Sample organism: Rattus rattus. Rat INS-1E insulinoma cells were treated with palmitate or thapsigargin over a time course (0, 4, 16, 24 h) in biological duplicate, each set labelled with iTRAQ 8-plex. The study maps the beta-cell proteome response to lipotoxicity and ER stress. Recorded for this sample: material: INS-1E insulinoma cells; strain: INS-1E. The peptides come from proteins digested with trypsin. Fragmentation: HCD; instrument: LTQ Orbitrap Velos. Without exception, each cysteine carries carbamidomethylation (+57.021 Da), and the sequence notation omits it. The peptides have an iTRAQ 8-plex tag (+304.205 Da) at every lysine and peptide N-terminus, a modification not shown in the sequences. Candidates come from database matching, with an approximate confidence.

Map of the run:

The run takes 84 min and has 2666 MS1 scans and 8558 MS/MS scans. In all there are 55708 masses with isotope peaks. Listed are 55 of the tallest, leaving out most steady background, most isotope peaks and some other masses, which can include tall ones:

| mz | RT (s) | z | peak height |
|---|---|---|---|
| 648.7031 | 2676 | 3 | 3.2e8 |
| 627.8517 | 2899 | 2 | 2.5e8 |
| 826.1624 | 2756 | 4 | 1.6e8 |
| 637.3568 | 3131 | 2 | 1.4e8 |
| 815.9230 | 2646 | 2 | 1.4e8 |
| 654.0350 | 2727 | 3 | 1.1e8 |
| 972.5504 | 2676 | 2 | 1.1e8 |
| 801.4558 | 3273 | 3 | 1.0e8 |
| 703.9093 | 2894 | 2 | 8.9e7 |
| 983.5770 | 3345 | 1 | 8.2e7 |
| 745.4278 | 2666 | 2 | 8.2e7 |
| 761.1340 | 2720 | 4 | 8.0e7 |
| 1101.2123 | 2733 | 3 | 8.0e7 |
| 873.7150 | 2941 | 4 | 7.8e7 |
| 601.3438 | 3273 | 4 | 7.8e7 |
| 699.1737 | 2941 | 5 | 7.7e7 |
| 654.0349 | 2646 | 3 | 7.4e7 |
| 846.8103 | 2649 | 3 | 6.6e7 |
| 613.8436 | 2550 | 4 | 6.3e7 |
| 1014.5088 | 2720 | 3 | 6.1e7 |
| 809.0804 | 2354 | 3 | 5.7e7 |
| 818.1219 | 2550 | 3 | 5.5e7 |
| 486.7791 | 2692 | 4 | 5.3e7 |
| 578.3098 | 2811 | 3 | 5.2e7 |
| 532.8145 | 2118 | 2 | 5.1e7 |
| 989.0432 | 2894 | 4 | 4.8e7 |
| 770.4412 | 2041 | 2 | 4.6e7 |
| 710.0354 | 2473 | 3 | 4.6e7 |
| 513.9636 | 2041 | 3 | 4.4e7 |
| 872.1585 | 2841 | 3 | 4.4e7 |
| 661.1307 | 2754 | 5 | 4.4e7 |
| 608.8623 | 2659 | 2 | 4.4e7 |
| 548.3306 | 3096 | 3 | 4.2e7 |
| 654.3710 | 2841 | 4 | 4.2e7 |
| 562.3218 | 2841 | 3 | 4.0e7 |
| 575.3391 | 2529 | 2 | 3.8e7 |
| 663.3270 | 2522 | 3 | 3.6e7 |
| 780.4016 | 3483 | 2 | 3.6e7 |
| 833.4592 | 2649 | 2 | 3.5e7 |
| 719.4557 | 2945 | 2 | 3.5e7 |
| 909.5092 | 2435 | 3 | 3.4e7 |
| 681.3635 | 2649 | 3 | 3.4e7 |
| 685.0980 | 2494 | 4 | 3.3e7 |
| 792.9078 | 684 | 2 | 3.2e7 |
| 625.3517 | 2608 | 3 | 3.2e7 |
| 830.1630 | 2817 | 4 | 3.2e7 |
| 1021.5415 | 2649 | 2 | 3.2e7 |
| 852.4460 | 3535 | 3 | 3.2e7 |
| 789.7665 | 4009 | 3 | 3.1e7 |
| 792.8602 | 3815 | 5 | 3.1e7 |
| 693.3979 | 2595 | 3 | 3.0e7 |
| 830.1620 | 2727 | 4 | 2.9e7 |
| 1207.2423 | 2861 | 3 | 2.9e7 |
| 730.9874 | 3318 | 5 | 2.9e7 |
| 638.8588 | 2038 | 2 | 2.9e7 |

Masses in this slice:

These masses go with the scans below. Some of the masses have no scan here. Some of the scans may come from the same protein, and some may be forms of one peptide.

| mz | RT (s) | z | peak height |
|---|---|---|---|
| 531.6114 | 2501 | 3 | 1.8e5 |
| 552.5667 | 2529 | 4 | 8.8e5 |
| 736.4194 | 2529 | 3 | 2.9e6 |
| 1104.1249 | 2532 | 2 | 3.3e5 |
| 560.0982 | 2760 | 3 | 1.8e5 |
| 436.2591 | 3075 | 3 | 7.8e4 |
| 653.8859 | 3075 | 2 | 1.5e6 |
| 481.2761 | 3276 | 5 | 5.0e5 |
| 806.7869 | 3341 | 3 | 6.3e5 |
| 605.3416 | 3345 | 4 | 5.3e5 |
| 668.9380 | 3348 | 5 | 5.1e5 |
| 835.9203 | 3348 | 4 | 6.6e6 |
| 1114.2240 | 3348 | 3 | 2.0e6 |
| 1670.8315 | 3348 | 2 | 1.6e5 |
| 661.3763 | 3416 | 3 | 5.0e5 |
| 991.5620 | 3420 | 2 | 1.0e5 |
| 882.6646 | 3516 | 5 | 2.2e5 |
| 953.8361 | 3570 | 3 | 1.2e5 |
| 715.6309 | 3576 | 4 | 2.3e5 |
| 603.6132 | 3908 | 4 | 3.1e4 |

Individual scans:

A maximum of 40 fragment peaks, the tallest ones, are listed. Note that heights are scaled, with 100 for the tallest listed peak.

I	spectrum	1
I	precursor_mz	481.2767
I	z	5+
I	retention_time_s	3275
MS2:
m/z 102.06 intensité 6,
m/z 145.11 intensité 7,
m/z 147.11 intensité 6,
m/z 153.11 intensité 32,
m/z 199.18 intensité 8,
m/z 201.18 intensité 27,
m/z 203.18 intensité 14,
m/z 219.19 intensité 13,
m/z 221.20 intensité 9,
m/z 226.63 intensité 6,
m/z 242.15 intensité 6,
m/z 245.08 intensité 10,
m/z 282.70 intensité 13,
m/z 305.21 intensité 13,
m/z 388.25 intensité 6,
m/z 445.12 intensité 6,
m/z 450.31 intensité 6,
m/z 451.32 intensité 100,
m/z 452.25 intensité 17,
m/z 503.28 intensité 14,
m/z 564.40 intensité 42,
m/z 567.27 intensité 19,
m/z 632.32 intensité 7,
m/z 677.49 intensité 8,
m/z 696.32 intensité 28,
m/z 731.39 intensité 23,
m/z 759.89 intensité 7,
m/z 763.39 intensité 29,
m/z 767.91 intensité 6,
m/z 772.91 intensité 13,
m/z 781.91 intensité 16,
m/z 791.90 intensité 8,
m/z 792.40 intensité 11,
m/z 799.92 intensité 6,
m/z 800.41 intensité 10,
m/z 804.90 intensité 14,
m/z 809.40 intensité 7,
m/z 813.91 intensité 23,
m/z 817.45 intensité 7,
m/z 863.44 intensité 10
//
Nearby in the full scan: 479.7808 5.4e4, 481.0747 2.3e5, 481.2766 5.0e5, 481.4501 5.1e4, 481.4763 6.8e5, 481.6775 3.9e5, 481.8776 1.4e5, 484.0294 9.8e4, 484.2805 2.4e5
Fragment matches: y1 +K 451.32; y2 +L 564.40; y2++ 282.70; y3 +L 677.49; b1 +M(+15.99) 452.25; b2 +D 567.27; b3 +E 696.32; b4 +L 809.40; b10++ 763.39; b11++ +T 813.91; b12++ +V 863.44; b2-CH4SO 503.28; b3-CH4SO 632.32; b11-H2O++ 804.90; internal LQ 242.15; internal DE 245.08; Imm-E 102.06; whole tag 305.21
Best hit: M(+15.99)DELQLFRGDTVLLK, probability 99%

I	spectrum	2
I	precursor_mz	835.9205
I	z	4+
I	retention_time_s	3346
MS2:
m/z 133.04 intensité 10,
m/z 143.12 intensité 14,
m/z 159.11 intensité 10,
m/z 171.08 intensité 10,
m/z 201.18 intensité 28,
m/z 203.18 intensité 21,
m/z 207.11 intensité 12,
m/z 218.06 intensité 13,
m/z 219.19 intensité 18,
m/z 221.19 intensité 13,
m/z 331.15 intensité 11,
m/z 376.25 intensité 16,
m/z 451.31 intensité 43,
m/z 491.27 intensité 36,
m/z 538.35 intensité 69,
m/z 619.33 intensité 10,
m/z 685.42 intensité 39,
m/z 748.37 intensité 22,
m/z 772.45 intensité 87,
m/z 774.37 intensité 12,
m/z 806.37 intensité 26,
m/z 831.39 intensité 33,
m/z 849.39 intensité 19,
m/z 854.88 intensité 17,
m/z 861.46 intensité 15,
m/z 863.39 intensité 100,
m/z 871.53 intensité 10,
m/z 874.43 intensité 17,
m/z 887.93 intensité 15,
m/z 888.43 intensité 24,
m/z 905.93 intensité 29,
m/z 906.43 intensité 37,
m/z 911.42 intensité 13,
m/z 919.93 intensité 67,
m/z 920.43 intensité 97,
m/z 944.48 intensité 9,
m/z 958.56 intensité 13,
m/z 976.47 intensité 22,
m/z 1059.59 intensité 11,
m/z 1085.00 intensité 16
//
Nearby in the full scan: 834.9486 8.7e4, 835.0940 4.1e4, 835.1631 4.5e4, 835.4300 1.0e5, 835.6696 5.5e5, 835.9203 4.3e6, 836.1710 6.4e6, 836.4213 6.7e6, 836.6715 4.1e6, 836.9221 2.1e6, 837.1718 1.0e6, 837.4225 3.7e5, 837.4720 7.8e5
Fragment matches: y1 +K 451.31; y2 +S 538.35; y3 +F 685.42; y4 +S 772.45; y5 +V 871.53; y6 +S 958.56; y7 +T 1059.59; b1 +A 376.25; b2 +D 491.27; b3 +Q 619.33; b4 +E 748.37; b5 +L 861.46; b11++ 806.37; b12++ +N 863.39; b13++ +I 919.93; b14++ +I 976.47; b16++ +CG 1085.00; b12-NH3++ 854.88; b13-NH3++ 911.42; internal CG 218.06; internal ICG 331.15; Imm-C(cam) 133.04; b13++ isotope 920.43
Best hit: ADQELM(+15.99)TYSHDNIICGITSVSFSK, probability 99%

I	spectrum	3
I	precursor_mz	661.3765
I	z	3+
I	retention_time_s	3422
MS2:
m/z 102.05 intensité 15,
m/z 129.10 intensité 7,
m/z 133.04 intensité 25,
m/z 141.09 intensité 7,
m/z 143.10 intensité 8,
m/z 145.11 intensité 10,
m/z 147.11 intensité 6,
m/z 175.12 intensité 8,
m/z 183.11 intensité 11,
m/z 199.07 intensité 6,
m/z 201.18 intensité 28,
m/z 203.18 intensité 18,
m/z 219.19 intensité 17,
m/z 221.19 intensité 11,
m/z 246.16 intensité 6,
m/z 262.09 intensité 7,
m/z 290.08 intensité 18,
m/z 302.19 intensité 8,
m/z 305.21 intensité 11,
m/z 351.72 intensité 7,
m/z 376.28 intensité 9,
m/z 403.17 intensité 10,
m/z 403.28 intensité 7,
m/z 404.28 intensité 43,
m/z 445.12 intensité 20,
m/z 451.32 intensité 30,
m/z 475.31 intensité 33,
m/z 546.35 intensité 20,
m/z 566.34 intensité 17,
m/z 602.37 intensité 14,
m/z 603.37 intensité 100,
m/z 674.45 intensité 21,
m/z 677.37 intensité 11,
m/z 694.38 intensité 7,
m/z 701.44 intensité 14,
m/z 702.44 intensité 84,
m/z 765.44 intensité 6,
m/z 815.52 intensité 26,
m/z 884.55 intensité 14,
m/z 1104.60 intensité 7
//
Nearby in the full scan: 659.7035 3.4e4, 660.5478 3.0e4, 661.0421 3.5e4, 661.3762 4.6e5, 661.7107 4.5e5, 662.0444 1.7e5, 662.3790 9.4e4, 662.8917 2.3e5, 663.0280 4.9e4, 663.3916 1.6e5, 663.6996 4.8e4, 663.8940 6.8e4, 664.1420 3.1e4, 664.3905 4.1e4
Fragment matches: y1 +K 451.32; y2 +D 566.34; y4 +AQ 765.44; b1 +V 404.28; b2 +A 475.31; b3 +A 546.35; b4 +G 603.37; b5 +V 702.44; b6 +L 815.52; b8 +CE 1104.60; y3-NH3 677.37; a1 376.28; a5 674.45; internal CE-CO 262.09; internal CE 290.08; internal LCE 403.17; Imm-E 102.05; Imm-C(cam) 133.04; whole tag 305.21
Best hit: VAAGVLCELAQDK, probability 99%

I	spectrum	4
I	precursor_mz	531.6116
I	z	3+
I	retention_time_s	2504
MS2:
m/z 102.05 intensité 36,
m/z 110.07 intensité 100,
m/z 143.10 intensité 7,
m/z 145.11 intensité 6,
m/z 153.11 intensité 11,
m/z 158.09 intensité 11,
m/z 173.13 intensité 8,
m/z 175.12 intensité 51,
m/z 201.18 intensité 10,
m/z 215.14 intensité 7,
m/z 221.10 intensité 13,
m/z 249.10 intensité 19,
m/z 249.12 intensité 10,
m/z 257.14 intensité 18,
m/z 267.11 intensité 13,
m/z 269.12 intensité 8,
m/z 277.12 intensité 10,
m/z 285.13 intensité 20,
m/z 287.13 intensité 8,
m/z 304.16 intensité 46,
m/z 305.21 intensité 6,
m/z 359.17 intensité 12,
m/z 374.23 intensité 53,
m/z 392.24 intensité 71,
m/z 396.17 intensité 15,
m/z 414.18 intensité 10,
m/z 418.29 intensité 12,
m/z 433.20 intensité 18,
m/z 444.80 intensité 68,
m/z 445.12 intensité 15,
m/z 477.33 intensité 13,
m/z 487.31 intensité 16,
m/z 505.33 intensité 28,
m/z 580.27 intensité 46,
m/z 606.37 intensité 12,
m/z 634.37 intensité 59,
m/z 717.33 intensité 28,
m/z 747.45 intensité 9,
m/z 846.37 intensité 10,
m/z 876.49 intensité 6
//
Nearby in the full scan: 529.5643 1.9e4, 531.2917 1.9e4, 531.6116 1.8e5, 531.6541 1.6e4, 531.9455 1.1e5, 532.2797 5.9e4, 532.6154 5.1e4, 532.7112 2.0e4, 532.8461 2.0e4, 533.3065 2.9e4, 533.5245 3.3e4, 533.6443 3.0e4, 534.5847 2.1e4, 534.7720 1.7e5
Fragment matches: y1 +R 175.12; y2 +E 304.16; y3 +E 433.20; y4 +F 580.27; y5 +H 717.33; y5++ 359.17; y6 +E 846.37; b1 +S 392.24; b2 +I 505.33; b3 +E 634.37; b4 +L 747.45; b5 +E 876.49; y1-NH3 158.09; y2-NH3 287.13; b2-H2O 487.31; a2 477.33; a3 606.37; internal EH-H2O 249.10; internal FE-CO 249.12; internal HF-CO 257.14; internal EH 267.11; internal FE 277.12; internal HF 285.13; internal EHF-H2O 396.17; internal EHF 414.18; Imm-E 102.05; Imm-H 110.07; whole tag 305.21
Best hit: SIELEHFEER, probability 99%

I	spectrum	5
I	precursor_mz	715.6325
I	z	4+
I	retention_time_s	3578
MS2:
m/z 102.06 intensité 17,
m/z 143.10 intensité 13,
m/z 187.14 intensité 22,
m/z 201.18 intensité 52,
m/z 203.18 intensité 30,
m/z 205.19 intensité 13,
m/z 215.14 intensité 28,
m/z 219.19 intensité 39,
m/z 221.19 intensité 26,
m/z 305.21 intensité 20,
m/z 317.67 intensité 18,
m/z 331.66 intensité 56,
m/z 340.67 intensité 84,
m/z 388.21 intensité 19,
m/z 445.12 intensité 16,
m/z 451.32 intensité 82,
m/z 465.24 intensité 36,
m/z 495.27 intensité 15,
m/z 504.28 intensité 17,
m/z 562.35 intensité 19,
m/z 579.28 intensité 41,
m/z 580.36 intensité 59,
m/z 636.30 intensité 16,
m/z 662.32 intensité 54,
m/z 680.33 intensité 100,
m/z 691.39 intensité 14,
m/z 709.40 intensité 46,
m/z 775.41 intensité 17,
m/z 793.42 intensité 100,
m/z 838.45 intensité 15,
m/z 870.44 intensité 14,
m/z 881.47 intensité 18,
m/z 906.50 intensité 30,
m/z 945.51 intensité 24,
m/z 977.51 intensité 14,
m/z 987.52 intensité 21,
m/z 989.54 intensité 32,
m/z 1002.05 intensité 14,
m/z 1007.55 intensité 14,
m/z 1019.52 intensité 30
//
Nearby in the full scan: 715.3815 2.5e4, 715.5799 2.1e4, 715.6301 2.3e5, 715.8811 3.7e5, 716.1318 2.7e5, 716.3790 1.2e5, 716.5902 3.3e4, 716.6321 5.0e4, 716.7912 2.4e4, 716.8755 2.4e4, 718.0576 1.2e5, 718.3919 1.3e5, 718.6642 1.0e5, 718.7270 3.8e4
Fragment matches: y1 +K 451.32; y2 +E 580.36; y3 +E 709.40; y11++ 870.44; y13++ +TL 977.51; b1 +C 465.24; b2 +N 579.28; b3 +T 680.33; b4 +L 793.42; b5 +I 906.50; b6 +T 1007.55; b12++ 881.47; b14++ +M(+15.99)E 1019.52; y2-H2O 562.35; y3-H2O 691.39; y11-CH4SO++ 838.45; y13-CH4SO++ 945.51; b3-H2O 662.32; b4-H2O 775.41; b6-H2O 989.54; internal TL-CO 187.14; internal TL 215.14; Imm-E 102.06; whole tag 305.21
Best hit: CNTLITLIERENM(+15.99)ELEEK, probability 99%

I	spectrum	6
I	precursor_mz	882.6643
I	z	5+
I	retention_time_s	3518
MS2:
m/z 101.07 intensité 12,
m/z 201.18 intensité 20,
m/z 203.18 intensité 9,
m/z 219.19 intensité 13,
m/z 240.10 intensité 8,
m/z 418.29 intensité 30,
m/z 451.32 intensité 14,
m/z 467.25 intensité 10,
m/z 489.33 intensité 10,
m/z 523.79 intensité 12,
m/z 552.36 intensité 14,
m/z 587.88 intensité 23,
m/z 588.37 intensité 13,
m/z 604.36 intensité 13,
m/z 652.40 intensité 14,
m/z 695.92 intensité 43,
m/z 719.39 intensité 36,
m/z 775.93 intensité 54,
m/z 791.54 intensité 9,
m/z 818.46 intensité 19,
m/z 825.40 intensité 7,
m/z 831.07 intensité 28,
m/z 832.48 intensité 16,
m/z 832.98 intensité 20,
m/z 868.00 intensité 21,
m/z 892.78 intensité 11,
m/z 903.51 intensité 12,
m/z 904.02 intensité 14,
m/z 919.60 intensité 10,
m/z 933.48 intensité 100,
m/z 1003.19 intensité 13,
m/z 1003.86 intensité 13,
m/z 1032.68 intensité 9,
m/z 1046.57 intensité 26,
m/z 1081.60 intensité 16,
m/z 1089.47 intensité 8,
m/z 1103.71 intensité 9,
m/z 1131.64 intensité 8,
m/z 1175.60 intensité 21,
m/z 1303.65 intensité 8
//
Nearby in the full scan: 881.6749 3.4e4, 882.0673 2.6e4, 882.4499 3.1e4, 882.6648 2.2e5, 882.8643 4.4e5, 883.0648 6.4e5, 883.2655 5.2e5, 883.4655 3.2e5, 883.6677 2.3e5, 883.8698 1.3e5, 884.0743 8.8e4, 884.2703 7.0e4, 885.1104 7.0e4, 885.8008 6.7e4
Fragment matches: y1 +K 451.32; y4 +AIR 791.54; y5 +Q 919.60; y6 +L 1032.68; y7 +A 1103.71; y7++ 552.36; y8++ +A 587.88; y9++ +E 652.40; y10++ +S 695.92; y11++ +C 775.93; y12++ +L 832.48; y13++ +A 868.00; y14++ +A 903.51; y18++ 1081.60; y26+++ 1003.19; b1 +L 418.29; b2 +A 489.33; b3 +D 604.36; b4 +D 719.39; b5 +V 818.46; b6 +D 933.48; b7 +L 1046.57; b8 +E 1175.60; b9 +Q 1303.65; b21+++ 831.07; Imm-Q 101.07; y12++ isotope 832.98; y14++ isotope 904.02
Best hit: LADDVDLEQVANETHGHVGADLAALCSEAALQAIRK, probability 99%

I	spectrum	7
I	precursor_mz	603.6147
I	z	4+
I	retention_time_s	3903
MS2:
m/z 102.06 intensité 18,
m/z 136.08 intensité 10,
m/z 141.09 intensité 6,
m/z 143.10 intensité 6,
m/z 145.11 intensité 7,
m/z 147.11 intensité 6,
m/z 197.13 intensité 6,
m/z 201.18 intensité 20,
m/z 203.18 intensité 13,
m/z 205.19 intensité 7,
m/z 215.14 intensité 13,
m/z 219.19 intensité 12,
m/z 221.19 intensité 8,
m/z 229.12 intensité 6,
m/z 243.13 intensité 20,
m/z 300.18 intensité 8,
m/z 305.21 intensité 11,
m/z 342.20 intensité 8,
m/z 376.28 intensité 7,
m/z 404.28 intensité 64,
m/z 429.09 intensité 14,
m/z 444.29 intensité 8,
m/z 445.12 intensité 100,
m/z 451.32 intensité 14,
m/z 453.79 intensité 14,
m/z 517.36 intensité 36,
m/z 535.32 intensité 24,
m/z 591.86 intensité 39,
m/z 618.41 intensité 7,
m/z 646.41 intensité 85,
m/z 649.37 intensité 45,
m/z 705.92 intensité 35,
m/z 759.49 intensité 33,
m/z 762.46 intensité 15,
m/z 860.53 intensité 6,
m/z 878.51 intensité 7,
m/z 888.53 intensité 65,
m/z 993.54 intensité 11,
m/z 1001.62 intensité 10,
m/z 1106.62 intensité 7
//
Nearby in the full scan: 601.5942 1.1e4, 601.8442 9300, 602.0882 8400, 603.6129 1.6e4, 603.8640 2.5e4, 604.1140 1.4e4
Fragment matches: y1 +K 451.32; y5++ 453.79; y6++ +Y 535.32; y7++ +L 591.86; y8++ +D 649.37; y9++ +L 705.92; y10++ +I 762.46; b1 +V 404.28; b2 +L 517.36; b3 +E 646.41; b4 +L 759.49; b5 +E 888.53; b6 +I 1001.62; a1 376.28; a3 618.41; a5 860.53; internal LE-CO 215.14; internal LD 229.12; internal LE 243.13; internal ILD 342.20; Imm-E 102.06; Imm-Y 136.08; whole tag 305.21
Best hit: VLELEILDLYGRLEK, probability 99%

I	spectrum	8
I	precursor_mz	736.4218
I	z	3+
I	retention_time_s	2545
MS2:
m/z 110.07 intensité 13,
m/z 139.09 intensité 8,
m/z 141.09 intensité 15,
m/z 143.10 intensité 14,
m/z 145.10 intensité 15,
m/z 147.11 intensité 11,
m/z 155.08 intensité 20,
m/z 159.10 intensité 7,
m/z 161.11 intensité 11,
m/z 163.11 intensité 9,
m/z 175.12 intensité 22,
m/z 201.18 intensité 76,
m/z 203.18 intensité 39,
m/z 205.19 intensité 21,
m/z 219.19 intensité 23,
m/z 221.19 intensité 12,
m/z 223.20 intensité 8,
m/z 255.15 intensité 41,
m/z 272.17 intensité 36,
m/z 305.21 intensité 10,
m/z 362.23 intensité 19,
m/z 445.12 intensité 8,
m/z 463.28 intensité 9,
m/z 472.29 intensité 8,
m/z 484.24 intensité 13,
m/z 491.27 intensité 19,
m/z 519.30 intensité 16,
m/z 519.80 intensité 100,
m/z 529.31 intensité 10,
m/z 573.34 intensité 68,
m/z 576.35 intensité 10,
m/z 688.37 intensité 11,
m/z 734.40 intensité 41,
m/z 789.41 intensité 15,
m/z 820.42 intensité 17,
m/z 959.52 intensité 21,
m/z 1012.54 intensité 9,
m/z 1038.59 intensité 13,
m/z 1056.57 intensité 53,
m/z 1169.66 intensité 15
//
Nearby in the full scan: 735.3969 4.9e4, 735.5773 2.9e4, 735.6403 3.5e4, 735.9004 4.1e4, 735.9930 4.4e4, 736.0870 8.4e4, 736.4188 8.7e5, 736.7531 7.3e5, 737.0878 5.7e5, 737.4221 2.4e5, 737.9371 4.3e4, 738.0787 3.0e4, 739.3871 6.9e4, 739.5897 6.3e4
Fragment matches: y1 +R 175.12; y2 +P 272.17; y4 +TV 472.29; y5 +T 573.34; y6 +D 688.37; y7 +T 789.41; y9 +GL 959.52; y10 +P 1056.57; y11 +I 1169.66; b1 +G 362.23; b2 +E 491.27; b4 +KD 1038.59; b4++ 519.80; b5++ +I 576.35; y2-NH3 255.15; a2 463.28; internal PG 155.08; internal PGLTD 484.24; whole tag 305.21
Best hit: GEKDIPGLTDTTVPR, probability 99%

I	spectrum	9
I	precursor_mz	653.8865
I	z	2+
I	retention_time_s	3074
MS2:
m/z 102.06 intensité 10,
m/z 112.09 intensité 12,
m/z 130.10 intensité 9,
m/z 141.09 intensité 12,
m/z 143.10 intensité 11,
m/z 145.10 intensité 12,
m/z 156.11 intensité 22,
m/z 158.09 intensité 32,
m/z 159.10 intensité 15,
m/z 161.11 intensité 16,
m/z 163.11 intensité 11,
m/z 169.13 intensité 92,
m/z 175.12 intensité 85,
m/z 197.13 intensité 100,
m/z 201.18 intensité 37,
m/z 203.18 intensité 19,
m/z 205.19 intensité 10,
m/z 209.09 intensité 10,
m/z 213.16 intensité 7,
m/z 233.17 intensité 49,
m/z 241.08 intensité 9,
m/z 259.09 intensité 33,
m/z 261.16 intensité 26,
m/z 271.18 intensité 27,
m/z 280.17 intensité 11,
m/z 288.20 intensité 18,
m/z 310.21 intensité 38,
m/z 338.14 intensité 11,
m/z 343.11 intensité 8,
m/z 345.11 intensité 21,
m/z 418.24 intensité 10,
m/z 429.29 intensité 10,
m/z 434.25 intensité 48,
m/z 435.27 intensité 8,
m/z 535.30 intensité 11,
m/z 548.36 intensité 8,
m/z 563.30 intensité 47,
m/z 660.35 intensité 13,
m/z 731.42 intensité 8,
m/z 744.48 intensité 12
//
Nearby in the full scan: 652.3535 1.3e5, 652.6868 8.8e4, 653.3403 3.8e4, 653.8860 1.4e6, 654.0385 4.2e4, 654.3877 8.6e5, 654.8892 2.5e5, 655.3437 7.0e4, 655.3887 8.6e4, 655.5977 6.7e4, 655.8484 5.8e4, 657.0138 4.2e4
Fragment matches: y1 +R 175.12; y2 +L 288.20; y3 +F 435.27; y4 +L 548.36; y6 +PV 744.48; b1 +E 434.25; b2 +E 563.30; b3 +P 660.35; y1-NH3 158.09; y2-NH3 271.18; y3-NH3 418.24; a2 535.30; internal PVL 310.21; Imm-E 102.06; Imm-R-NH3 112.09
Best hit: EEPVLFLR, probability 99%

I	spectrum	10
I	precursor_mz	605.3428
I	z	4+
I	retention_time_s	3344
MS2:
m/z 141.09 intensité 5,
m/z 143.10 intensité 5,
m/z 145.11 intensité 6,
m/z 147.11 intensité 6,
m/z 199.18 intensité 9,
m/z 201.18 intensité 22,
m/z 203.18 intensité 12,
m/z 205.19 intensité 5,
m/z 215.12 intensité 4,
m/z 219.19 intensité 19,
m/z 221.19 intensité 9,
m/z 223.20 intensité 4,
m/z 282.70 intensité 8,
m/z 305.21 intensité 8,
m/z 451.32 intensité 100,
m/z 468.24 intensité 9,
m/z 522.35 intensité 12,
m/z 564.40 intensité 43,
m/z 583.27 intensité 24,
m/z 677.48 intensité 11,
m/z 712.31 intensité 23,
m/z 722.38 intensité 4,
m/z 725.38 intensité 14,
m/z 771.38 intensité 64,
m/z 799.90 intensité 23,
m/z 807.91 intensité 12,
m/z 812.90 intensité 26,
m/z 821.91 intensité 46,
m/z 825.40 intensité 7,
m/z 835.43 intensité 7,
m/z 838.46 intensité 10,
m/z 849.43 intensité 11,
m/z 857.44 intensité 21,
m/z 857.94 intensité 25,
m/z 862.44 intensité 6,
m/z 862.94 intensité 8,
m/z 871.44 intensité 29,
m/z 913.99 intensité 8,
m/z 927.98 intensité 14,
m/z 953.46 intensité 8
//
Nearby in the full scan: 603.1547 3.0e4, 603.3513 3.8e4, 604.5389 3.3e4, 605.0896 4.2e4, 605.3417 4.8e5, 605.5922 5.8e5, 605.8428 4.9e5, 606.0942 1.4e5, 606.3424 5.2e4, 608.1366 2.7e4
Against scan 1, the neutral mass is about 15.99 Da heavier. Recurring here: that scan's y1, y2, y2++ and y3. Moved by the same mass, divided by the ion's charge: that scan's b1 to 468.24, b2 to 583.27, b3 to 712.31, b4 to 825.40, b10++ to 771.38.
Fragment matches: y1 +K 451.32; y2 +L 564.40; y2++ 282.70; y3 +L 677.48; b1 +M(+31.99) 468.24; b2 +D 583.27; b3 +E 712.31; b4 +L 825.40; b5 +Q 953.46; b10++ 771.38; b11++ +T 821.91; b12++ +V 871.44; b13++ +L 927.98; b11-H2O++ 812.90; b12-H2O++ 862.44; b12-NH3++ 862.94; whole tag 305.21
Best hit: M(+31.99)DELQLFRGDTVLLK, probability 90%

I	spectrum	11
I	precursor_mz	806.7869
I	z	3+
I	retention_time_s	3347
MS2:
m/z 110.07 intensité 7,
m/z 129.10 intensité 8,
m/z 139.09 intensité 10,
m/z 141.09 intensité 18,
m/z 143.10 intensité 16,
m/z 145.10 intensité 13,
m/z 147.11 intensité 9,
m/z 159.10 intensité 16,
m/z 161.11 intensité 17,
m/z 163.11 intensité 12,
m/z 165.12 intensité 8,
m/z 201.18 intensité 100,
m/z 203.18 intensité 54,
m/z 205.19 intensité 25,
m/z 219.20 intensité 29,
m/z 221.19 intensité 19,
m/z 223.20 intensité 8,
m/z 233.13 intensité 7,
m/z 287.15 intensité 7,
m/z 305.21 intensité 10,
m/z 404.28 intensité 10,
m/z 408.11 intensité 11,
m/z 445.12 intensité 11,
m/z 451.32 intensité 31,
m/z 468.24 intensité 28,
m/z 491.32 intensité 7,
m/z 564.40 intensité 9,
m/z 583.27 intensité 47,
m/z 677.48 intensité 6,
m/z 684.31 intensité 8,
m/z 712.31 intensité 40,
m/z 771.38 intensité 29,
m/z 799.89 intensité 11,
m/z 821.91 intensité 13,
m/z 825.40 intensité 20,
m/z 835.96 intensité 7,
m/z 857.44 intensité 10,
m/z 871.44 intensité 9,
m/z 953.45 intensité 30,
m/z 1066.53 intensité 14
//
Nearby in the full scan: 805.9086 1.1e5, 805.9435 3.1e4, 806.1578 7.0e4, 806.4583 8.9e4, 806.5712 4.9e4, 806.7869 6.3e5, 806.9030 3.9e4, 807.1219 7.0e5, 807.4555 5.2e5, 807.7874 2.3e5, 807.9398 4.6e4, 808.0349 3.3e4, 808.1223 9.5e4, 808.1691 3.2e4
Same neutral mass as scan 10, at another charge and at about the same time. Shared peaks include that scan's b4, b5, b10++, b11++, b12++, y1, y2 and y3.
Fragment matches: y1 +K 451.32; y2 +L 564.40; y3 +L 677.48; b1 +M(+31.99) 468.24; b2 +D 583.27; b3 +E 712.31; b4 +L 825.40; b5 +Q 953.45; b6 +L 1066.53; b10++ 771.38; b11++ +T 821.91; b12++ +V 871.44; a3 684.31; whole tag 305.21
Best hit: M(+31.99)DELQLFRGDTVLLK, probability 90%

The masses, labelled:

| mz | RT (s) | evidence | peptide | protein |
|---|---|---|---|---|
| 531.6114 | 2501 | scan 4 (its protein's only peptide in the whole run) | SIELEHFEER | Dclk2 (rests on one peptide) |
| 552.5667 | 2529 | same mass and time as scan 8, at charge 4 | GEKDIPGLTDTTVPR | Rps6 |
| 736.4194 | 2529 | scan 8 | GEKDIPGLTDTTVPR | Rps6 |
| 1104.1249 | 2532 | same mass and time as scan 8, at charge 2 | GEKDIPGLTDTTVPR | Rps6 |
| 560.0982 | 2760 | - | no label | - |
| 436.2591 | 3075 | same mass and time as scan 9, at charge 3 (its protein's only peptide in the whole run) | EEPVLFLR | Pald1 (rests on one peptide) |
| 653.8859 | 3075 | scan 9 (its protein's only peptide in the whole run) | EEPVLFLR | Pald1 (rests on one peptide) |
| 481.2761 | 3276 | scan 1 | M(+15.99)DELQLFRGDTVLLK | Vcp |
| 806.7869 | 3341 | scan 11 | M(+31.99)DELQLFRGDTVLLK | Vcp |
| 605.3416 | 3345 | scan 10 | M(+31.99)DELQLFRGDTVLLK | Vcp |
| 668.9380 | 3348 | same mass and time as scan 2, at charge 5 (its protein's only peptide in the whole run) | ADQELM(+15.99)TYSHDNIICGITSVSFSK | Gnb1 (rests on one peptide) |
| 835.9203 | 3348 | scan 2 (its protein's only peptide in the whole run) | ADQELM(+15.99)TYSHDNIICGITSVSFSK | Gnb1 (rests on one peptide) |
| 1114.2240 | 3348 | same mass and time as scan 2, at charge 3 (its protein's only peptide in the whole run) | ADQELM(+15.99)TYSHDNIICGITSVSFSK | Gnb1 (rests on one peptide) |
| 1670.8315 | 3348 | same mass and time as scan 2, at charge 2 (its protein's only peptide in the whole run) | ADQELM(+15.99)TYSHDNIICGITSVSFSK | Gnb1 (rests on one peptide) |
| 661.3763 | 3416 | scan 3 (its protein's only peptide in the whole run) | VAAGVLCELAQDK | Ctnnb1 (or a close relative) (rests on one peptide) |
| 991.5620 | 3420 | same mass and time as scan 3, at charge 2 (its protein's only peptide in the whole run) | VAAGVLCELAQDK | Ctnnb1 (or a close relative) (rests on one peptide) |
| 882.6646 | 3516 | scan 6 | LADDVDLEQVANETHGHVGADLAALCSEAALQAIRK | Vcp |
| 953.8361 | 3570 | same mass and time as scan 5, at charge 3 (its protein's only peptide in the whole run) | CNTLITLIERENM(+15.99)ELEEK | Smarca5 (rests on one peptide) |
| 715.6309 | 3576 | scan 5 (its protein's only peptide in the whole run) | CNTLITLIERENM(+15.99)ELEEK | Smarca5 (rests on one peptide) |
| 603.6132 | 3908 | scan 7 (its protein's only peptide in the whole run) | VLELEILDLYGRLEK | Tsc1 (rests on one peptide) |

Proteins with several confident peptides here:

- Scans 1, 6, 10 and 11: 2 peptides of Transitional endoplasmic reticulum ATPase (Vcp, P46462, Rattus norvegicus). These scans cover residues 46-60 and 390-425 of its 806 residues.